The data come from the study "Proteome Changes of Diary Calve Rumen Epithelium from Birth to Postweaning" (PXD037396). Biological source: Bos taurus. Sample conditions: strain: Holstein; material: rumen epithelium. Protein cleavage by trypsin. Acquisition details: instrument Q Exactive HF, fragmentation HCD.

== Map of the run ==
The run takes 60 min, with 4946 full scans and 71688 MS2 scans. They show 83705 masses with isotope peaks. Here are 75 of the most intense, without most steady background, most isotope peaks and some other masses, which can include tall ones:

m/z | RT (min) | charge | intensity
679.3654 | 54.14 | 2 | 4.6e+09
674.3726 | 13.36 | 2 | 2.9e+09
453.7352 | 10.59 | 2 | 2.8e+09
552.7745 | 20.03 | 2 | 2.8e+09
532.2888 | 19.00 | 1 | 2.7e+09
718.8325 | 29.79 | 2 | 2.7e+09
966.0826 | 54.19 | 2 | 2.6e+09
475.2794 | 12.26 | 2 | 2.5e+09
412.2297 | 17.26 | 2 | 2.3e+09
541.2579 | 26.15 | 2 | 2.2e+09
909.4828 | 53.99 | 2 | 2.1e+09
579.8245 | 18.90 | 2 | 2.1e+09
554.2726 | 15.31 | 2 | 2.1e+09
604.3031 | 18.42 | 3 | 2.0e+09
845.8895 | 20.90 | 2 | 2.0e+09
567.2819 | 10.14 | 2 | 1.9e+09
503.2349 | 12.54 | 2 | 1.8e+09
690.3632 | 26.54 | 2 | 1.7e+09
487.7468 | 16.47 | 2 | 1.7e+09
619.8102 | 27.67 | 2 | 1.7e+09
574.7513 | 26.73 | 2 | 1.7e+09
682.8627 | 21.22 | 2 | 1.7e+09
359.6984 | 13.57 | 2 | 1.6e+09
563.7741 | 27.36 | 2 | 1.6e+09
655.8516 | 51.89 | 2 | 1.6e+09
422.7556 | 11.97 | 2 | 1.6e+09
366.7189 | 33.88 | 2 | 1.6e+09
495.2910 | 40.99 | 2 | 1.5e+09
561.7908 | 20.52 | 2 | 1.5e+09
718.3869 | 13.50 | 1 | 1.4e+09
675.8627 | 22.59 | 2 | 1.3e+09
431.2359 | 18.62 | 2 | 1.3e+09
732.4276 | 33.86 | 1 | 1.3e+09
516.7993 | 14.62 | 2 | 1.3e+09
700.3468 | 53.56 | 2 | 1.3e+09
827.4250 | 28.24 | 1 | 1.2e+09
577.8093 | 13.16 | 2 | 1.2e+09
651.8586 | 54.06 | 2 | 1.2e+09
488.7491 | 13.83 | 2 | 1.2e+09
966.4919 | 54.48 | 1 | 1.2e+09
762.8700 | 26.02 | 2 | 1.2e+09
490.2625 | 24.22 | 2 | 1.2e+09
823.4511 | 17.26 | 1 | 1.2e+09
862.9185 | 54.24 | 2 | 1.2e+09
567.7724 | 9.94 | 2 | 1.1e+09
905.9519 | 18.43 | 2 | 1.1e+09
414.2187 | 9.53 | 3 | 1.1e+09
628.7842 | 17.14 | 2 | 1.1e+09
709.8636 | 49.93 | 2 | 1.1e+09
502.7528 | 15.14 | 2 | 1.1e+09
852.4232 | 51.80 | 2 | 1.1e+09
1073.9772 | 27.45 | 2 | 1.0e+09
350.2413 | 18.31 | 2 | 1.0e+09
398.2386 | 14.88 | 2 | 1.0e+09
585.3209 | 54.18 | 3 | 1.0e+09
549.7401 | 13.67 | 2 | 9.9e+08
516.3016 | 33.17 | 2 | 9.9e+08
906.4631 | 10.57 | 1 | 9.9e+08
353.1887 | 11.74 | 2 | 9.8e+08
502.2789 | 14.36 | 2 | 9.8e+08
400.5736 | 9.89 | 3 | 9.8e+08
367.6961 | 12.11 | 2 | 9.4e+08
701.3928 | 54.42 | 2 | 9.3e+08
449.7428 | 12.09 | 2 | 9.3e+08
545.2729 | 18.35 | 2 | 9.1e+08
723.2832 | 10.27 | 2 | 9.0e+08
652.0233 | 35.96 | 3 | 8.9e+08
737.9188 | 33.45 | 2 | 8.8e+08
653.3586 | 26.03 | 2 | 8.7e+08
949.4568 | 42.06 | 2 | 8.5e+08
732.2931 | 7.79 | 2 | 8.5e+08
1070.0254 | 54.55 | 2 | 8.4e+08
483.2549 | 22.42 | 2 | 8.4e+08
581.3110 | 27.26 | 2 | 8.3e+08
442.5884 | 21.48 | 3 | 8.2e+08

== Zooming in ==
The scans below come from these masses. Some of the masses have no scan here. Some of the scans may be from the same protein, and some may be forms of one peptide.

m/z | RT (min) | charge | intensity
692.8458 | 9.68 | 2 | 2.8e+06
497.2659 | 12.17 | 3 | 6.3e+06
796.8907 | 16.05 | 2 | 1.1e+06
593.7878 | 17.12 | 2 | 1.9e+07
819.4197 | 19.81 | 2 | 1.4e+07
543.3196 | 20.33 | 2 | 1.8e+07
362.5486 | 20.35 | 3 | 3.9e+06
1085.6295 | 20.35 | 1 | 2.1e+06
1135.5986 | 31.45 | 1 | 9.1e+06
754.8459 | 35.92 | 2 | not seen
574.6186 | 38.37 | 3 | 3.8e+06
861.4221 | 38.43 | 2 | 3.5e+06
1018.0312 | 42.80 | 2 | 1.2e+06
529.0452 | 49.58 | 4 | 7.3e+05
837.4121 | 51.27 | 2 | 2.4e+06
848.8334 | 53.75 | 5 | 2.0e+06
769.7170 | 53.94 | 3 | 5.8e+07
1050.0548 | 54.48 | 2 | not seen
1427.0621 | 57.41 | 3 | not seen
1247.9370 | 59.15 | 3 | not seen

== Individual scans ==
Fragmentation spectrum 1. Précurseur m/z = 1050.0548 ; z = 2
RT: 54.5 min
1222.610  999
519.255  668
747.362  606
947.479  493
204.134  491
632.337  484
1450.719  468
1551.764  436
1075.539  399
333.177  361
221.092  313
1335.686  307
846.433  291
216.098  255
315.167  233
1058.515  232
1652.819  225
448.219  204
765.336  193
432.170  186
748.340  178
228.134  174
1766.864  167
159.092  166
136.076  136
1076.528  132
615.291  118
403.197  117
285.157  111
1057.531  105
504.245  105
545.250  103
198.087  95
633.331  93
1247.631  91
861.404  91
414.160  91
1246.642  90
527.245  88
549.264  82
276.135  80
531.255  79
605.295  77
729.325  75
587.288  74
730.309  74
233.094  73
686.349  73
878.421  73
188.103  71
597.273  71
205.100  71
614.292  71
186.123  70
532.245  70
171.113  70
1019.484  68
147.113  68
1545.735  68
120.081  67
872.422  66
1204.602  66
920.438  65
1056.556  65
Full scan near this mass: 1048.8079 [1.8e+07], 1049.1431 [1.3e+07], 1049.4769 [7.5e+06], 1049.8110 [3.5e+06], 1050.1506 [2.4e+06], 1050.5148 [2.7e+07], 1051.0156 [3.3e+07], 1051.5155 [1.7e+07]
Leading candidate: no reliable match
Seems to contain ions of: YGINTTDIFQTVDLWEGK, charge 2, m/z 1050.52; its peaks: y1 147.113, y2 204.134, b2 221.092, y3 333.177, b4 448.219, y4 519.255, b5 549.264, y5 632.337, y6 747.362, b7 765.336, y7 846.433, b8 878.421, y8 947.479, y9 1075.539, y10 1222.610, y11 1335.686, y12 1450.719, y13 1551.764, y14 1652.819, y15 1766.864

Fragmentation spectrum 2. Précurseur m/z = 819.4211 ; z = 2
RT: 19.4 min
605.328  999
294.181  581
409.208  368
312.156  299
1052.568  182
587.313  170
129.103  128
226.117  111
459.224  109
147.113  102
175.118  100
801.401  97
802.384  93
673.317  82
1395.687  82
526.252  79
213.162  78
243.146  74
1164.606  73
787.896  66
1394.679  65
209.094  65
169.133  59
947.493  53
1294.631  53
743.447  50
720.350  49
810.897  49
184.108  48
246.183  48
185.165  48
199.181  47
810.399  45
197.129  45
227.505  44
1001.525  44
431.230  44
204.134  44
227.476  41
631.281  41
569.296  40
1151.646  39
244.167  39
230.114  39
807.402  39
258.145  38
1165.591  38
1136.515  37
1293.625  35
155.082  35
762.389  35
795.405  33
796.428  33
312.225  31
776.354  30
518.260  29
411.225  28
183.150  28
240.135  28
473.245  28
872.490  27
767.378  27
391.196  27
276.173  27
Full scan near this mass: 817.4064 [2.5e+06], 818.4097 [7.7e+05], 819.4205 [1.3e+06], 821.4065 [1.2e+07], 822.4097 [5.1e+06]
Leading candidate: NKTEYEEAQNAIVK as its M+1 isotope
Conf.: highly likely, 90%
Other contenders: -
Protein: DNA mismatch repair protein Msh2 (MSH2, Q3MHE4)
Annotation:
129.103	y1-H2O
226.117	b2-NH3
147.113	y1
1395.687	y12 M+1
243.146	b2
1164.606	y10
1394.679	y12
1294.631	y11 M+1
743.447	y7
810.897	precursor-NH3 2+ M+1
246.183	y2
810.399	precursor-NH3 2+
1001.525	y9
631.281	b11-NH3 2+
1293.625	y11
872.490	y8

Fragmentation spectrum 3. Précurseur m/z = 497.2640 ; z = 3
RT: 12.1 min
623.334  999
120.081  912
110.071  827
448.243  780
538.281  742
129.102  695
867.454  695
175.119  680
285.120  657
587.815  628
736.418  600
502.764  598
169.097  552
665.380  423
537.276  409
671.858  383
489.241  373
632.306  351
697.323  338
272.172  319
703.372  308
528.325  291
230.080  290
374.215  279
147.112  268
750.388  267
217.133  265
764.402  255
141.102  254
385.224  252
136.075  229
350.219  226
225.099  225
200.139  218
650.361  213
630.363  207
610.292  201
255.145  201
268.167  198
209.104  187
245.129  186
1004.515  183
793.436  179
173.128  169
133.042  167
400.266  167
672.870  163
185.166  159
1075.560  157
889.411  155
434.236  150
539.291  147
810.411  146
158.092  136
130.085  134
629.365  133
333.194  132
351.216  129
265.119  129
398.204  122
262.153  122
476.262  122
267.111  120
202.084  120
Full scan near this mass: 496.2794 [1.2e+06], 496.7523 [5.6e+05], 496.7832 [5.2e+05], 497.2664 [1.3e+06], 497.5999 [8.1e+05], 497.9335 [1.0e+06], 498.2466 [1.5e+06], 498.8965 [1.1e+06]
Leading candidate: FPAVAHMAHQKPR
Conf.: almost certain, 99%
Other contenders: -
Protein: Death-associated protein-like 1 (DAPL1, A2VEA7)
Annotation:
623.334	b6
120.081	imm(F)
110.071	imm(H)
448.243	y12 3+
538.281	y9 2+
867.454	y7
175.119	y1
587.815	y10 2+
736.418	y6
502.764	y8 2+
169.097	int. PA
665.380	y5
671.858	y12 2+
272.172	y2
528.325	y4
217.133	a2
141.102	int. PA-CO
255.145	y2-NH3
268.167	int. PAV
209.104	int. AH
245.129	b2
1004.515	y8
400.266	y3
1075.560	y9
434.236	y7 2+
158.092	y1-NH3
333.194	y5 2+
476.262	int. PAVAH

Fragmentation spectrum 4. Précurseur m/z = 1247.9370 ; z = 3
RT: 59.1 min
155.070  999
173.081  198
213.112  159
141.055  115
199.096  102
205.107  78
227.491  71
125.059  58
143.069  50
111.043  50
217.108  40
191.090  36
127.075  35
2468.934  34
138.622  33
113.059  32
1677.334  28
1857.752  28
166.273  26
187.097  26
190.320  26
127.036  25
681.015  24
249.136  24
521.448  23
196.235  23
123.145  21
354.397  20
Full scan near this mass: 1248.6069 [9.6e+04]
Leading candidate: not identified

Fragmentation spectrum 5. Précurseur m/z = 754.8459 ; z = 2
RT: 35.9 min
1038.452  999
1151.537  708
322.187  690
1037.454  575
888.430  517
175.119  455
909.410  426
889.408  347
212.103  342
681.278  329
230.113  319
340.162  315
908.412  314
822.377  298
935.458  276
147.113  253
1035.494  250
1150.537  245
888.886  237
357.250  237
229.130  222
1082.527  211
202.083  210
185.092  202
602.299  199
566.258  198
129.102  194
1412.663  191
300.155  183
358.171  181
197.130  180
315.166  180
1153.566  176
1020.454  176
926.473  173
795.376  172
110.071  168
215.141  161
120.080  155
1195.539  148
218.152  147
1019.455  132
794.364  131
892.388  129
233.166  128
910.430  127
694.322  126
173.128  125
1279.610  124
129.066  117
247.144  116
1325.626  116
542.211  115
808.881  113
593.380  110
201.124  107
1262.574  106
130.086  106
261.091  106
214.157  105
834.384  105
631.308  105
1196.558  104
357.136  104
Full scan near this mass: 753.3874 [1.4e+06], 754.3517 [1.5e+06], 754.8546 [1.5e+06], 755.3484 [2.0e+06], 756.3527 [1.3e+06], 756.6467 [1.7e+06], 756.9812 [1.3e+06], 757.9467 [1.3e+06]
Leading candidate: AGTQIENIDEDFR as its M+1 isotope
Conf.: about even, 50%
Other contenders: another sequence or form (about even, 50%)
Protein: Alpha-actinin-4 (ACTN4, A5D7D1), if the peptide is right
Annotation:
1038.452	y8 M+1
1151.537	y9 M+1
322.187	y2
1037.454	y8
175.119	y1
909.410	y7 M+1
212.103	b3-H2O
681.278	y5
230.113	b3
340.162	b4-H2O
908.412	y7
1150.537	y9
566.258	y4
358.171	b4
1020.454	y8-H2O M+1
120.080	imm(F)
1019.455	y8-H2O
794.364	y6
129.066	b2

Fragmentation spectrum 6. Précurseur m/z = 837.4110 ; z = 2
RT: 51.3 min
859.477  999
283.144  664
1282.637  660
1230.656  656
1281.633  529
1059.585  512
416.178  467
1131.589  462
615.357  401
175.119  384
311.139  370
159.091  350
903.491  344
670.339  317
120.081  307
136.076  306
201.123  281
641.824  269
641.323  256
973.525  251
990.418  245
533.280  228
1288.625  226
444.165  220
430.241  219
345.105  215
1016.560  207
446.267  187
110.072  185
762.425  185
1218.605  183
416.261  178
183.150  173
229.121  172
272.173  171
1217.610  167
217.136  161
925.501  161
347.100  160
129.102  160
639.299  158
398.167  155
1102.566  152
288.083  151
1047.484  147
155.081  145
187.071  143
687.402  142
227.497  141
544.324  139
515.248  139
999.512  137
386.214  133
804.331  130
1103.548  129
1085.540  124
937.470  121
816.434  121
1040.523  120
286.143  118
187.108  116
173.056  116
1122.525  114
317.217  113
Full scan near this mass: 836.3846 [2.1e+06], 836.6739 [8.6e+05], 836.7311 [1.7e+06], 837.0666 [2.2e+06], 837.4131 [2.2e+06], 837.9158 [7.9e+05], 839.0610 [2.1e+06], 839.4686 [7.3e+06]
Leading candidate: N[+0.9840]GDGVVDISELQEGLK
Conf.: almost certain, 98%
Other contenders: -
Protein: Mitochondrial adenyl nucleotide antiporter SLC25A24 (SLC25A24, A5PJZ1)
Annotation:
1230.656	y11
416.178	a5
1131.589	y10
903.491	y8
444.165	b5
345.105	b4
1016.560	y9
446.267	y4
129.102	y1-H2O
288.083	b3
687.402	y6
816.434	y7
173.056	b2
317.217	y3

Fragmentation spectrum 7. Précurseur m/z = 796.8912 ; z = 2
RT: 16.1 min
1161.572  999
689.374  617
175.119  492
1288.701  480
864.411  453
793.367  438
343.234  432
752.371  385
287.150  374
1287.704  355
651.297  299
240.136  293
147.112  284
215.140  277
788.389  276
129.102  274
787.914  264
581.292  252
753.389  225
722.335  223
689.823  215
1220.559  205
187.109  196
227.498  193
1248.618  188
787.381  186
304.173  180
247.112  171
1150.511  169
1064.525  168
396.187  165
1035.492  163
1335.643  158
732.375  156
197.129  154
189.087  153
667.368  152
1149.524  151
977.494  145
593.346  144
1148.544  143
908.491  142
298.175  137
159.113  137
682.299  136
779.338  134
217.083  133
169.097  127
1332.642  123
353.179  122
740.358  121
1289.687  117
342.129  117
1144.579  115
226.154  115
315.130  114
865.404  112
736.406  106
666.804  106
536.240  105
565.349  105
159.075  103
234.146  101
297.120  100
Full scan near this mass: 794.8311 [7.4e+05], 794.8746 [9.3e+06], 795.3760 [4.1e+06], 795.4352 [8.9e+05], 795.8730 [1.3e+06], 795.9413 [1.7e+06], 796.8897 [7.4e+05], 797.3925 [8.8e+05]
Leading candidate: VSASSPSLAAASQSDSK
Conf.: almost certain, 99%
Other contenders: -
Protein: Glucocorticoid receptor (NR3C1, A0A3Q1M7I4)
Annotation:
1161.572	y12
864.411	y9
793.367	y8
651.297	y6
240.136	b3-H2O
147.112	y1
788.389	precursor-NH3 2+
129.102	y1-H2O
581.292	y12 2+
722.335	y7
187.109	b2
1248.618	y13
1064.525	y11
1335.643	y14
977.494	y10
298.175	int. PSL
159.113	a2
169.097	b2-H2O
234.146	y2

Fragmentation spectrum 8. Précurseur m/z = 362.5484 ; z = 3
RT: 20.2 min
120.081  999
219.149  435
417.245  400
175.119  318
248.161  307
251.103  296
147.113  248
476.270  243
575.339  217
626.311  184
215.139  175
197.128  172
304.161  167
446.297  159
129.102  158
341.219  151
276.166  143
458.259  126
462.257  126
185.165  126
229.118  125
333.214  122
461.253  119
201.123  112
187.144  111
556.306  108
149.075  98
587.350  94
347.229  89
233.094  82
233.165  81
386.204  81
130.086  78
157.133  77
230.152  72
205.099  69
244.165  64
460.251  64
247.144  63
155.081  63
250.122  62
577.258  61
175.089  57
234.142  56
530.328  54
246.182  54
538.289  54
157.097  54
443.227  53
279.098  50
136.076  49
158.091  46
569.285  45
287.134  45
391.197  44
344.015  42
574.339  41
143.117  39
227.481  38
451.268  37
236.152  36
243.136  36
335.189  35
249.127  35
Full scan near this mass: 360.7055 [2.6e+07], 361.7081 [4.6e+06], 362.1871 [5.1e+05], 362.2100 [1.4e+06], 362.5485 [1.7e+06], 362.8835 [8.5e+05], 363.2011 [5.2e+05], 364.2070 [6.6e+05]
Leading candidate: KQEIGILER
Conf.: almost certain, 99%
Other contenders: -
Protein: Death-associated protein-like 1 (DAPL1, A2VEA7)
Annotation:
120.081	b2-H2O 2+
417.245	y3
175.119	y1
304.161	y2
556.306	b5
587.350	y5
386.204	b3
530.328	y4
158.091	y1-NH3
287.134	y2-NH3

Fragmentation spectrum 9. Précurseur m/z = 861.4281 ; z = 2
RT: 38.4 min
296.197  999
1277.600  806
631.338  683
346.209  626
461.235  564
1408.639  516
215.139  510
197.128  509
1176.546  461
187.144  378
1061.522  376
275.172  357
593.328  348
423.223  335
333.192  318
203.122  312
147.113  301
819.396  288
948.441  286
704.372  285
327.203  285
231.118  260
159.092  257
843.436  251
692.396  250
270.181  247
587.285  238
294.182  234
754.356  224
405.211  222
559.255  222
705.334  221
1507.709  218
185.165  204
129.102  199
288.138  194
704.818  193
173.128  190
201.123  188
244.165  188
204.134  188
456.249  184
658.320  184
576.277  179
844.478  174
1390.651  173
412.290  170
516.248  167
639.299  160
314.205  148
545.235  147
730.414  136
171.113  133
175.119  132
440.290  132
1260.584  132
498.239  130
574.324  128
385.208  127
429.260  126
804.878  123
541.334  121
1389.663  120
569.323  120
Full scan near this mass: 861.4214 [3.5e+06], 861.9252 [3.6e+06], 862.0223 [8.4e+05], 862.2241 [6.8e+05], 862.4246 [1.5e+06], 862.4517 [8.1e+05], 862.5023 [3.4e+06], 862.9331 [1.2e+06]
Leading candidate: LTVMTDLEDKNEWK
Conf.: almost certain, 99%
Other contenders: -
Protein: LMAN2 protein (LMAN2, A6QP36)
Annotation:
296.197	b3-H2O
1277.600	y10
1408.639	y11
215.139	b2
197.128	b2-H2O
1176.546	y9
187.144	a2
1061.522	y8
333.192	y2
147.113	y1
819.396	y6
948.441	y7
704.372	y5
159.092	imm(W)
754.356	y12 2+
559.255	y4-NH3
1507.709	y12
129.102	y1-H2O
704.818	y11 2+
173.128	int. TV-CO
201.123	int. TV
576.277	y4
639.299	y10 2+
314.205	b3
1260.584	y10-NH3
804.878	y13 2+
1389.663	b12

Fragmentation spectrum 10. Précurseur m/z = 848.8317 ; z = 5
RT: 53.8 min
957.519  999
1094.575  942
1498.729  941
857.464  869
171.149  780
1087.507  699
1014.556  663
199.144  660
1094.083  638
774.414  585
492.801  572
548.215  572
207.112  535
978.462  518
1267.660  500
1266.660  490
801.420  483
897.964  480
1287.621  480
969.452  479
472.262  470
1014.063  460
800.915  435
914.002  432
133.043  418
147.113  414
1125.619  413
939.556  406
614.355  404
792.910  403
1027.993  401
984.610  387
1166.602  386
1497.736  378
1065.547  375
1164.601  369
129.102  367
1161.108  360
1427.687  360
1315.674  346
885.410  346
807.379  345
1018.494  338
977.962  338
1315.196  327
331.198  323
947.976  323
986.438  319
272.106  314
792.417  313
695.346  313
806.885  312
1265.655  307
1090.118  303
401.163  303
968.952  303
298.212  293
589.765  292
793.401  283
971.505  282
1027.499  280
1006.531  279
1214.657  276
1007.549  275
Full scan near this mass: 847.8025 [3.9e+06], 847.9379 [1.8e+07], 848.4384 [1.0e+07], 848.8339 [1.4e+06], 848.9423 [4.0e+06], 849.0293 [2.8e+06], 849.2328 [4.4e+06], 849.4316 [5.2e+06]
Leading candidate: C[+39.9949]KFEPPLFHPNVYPSGTVC[+57.0215]LSILEEDKDWRPAITIK
Conf.: about even, 40%
Other contenders: another sequence or form (about even, 60%)
Protein: Ubiquitin conjugating enzyme E2 I (UBE2I, A0AAA9T6Q2), if the peptide is right
Annotation:
957.519	y16 2+
857.464	y14 2+
1014.556	y17 2+ M+1
1094.083	y18 2+
492.801	y8 2+
548.215	b4
978.462	b17 2+ M+1
801.420	y13 2+ M+1
969.452	b17-NH3 2+
1014.063	y17 2+
800.915	y13 2+
914.002	y15 2+
133.043	imm(C(cam))
147.113	y1
614.355	y10 2+
1027.993	b18 2+ M+1
984.610	y8
129.102	y1-H2O
1018.494	b18-H2O 2+
977.962	b17 2+
272.106	b2
792.417	y13-NH3 2+
806.885	b13 2+
401.163	b3-H2O
968.952	b17-H2O 2+
1027.499	b18 2+

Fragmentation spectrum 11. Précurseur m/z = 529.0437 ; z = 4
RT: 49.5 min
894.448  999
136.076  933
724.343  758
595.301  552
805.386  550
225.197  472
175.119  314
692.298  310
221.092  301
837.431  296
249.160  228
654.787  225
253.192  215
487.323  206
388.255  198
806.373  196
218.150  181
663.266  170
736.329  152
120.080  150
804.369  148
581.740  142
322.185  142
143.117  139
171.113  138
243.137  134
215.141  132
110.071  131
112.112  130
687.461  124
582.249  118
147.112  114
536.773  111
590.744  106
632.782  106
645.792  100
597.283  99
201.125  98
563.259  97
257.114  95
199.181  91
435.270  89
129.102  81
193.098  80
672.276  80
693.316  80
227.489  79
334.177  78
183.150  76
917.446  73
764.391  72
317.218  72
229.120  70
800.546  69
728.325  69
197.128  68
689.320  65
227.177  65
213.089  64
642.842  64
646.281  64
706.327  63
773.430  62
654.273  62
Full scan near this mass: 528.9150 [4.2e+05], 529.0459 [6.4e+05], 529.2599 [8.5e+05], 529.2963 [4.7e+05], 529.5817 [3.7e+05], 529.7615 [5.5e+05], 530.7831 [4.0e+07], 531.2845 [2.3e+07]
Leading candidate: IGHTGMPIQHIVENVVAVAK
Conf.: highly likely, 90%
Other contenders: -
Protein: Ribosomal L1 domain-containing protein 1 (RSL1D1, A4FV97)
Annotation:
487.323	y5
388.255	y4
218.150	y2
143.117	a2
171.113	b2
110.071	imm(H)
147.112	y1
536.773	b10 2+
597.283	b6
201.125	y2-NH3
129.102	y1-H2O
764.391	b14 2+
317.218	y3
642.842	b12 2+
Probable co-eluting peptide: YGLEC[+57.0215]LFR, charge 2, m/z 529.26; its peaks: y1 175.119, b2 221.092, y2 322.185, b3 334.177, y3 435.270, y4 595.301, y5 724.343, b6 736.329, y6 837.431, y7 894.448

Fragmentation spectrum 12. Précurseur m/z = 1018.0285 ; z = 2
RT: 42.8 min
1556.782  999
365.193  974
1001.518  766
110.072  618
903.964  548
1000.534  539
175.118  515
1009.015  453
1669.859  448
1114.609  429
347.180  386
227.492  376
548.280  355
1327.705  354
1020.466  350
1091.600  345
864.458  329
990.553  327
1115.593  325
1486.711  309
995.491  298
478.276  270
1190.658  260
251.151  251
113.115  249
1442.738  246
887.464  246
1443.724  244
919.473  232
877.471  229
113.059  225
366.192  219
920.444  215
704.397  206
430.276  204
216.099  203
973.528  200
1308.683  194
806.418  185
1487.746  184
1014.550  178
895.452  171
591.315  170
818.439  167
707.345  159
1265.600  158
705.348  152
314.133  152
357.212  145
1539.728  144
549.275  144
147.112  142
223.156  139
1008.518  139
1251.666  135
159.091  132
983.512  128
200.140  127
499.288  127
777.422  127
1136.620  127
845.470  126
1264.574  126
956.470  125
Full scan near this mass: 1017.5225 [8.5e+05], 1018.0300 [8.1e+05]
Leading candidate: NIHINDNVLHSAFEVGVR as its M+1 isotope
Conf.: almost certain, 99%
Other contenders: -
Protein: GDP-L-fucose synthase (GFUS, A0A3S5ZPJ7)
Annotation:
1556.782	y14
365.193	b3
1001.518	y9
110.072	imm(H)
903.964	y16 2+
175.118	y1
1009.015	precursor-NH3 2+
1669.859	y15
1114.609	y10
347.180	b3-H2O
1327.705	y12
864.458	y8
478.276	b4
251.151	int. IH
1442.738	y13
920.444	b8
430.276	y4
895.452	y16-NH3 2+
707.345	b6
223.156	int. IH-CO
1008.518	precursor-H2O 2+
983.512	y9-H2O
200.140	a2
777.422	y7

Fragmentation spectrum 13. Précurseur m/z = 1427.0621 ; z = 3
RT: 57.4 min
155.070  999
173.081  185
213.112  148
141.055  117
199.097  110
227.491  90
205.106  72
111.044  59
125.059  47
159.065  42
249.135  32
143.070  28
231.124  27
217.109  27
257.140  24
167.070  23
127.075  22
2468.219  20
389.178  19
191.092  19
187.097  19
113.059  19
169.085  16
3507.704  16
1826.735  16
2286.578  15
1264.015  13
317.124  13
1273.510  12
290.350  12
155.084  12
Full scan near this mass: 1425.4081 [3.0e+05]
Leading candidate: unidentified

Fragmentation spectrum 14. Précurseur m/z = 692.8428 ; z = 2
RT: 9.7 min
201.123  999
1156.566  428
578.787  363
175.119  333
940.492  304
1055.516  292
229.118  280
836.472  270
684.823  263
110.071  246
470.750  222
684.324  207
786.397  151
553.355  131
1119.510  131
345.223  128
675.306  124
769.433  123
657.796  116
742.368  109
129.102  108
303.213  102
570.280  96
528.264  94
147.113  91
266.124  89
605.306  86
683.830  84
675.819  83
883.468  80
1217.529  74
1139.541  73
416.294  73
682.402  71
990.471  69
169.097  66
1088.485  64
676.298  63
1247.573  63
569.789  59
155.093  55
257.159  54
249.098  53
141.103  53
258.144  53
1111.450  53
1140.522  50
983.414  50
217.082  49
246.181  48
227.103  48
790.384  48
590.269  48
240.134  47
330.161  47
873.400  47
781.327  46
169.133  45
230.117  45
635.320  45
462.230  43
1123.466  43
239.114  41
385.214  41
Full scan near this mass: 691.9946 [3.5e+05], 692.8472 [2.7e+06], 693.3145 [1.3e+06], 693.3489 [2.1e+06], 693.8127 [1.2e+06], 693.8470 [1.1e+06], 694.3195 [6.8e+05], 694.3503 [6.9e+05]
Leading candidate: DITDGNSEHLKR
Conf.: almost certain, 99%
Other contenders: -
Protein: LMAN2 protein (LMAN2, A6QP36)
Annotation:
201.123	a2
1156.566	y10
578.787	y10 2+
175.119	y1
940.492	y8
1055.516	y9
229.118	b2
684.823	precursor-NH3 2+ M+1
110.071	imm(H)
470.750	y8 2+
684.324	precursor-NH3 2+
553.355	y4
769.433	y6
303.213	y2
570.280	y10-NH3 2+
528.264	y9 2+
683.830	precursor-H2O 2+
883.468	y7
1139.541	y10-NH3
416.294	y3
682.402	y5
569.789	y10-H2O 2+
217.082	int. TD
330.161	b3
635.320	y11 2+
462.230	y8-NH3 2+
385.214	y6 2+

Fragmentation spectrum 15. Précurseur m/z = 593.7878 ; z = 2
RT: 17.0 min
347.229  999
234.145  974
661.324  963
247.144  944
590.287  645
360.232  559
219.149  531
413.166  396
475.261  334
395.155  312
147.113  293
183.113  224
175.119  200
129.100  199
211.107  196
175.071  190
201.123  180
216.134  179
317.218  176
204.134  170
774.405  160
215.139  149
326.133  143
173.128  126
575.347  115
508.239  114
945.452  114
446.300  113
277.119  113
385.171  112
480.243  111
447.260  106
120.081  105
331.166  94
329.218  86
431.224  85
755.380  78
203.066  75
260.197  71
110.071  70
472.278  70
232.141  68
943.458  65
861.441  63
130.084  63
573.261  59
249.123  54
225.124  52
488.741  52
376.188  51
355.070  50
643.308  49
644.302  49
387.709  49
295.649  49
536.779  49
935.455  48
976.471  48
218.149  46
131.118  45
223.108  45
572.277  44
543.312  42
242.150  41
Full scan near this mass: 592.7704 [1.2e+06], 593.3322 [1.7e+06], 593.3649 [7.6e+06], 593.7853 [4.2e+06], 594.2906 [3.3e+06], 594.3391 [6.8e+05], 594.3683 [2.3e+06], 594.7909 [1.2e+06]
Leading candidate: unknown

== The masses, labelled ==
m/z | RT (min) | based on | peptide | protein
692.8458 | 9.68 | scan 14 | DITDGNSEHLKR | LMAN2
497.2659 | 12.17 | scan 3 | FPAVAHMAHQKPR | DAPL1
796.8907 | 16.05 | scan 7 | VSASSPSLAAASQSDSK | NR3C1
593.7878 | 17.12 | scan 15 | unlabelled | -
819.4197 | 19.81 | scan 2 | NKTEYEEAQNAIVK as its M+1 isotope | MSH2
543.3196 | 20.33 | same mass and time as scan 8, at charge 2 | KQEIGILER | DAPL1
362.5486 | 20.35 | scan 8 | KQEIGILER | DAPL1
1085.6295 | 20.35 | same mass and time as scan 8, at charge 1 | KQEIGILER | DAPL1
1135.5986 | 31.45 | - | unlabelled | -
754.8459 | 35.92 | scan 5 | AGTQIENIDEDFR as its M+1 isotope (uncertain) | ACTN4, if the peptide is right
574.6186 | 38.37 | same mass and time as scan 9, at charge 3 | LTVMTDLEDKNEWK | LMAN2
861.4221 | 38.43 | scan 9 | LTVMTDLEDKNEWK | LMAN2
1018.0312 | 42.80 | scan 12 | NIHINDNVLHSAFEVGVR as its M+1 isotope | GFUS
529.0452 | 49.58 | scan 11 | IGHTGMPIQHIVENVVAVAK | RSL1D1
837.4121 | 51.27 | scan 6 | N[+0.9840]GDGVVDISELQEGLK | SLC25A24
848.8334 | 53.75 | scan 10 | C[+39.9949]KFEPPLFHPNVYPSGTVC[+57.0215]LSILEEDKDWRPAITIK (only a guess) | UBE2I, if the peptide is right
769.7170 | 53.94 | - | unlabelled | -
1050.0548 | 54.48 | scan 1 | unlabelled | -
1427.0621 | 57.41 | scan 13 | unlabelled | -
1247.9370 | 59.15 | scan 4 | unlabelled | -

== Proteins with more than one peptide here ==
- Scans 3 and 8: 2 peptides of Death-associated protein-like 1 (DAPL1, A2VEA7). These scans cover residues 30-38 and 74-86 of its 107 residues.
- Scans 9 and 14: 2 peptides of LMAN2 protein (LMAN2, A6QP36). These scans cover residues 48-59 and 227-240 of its 359 residues.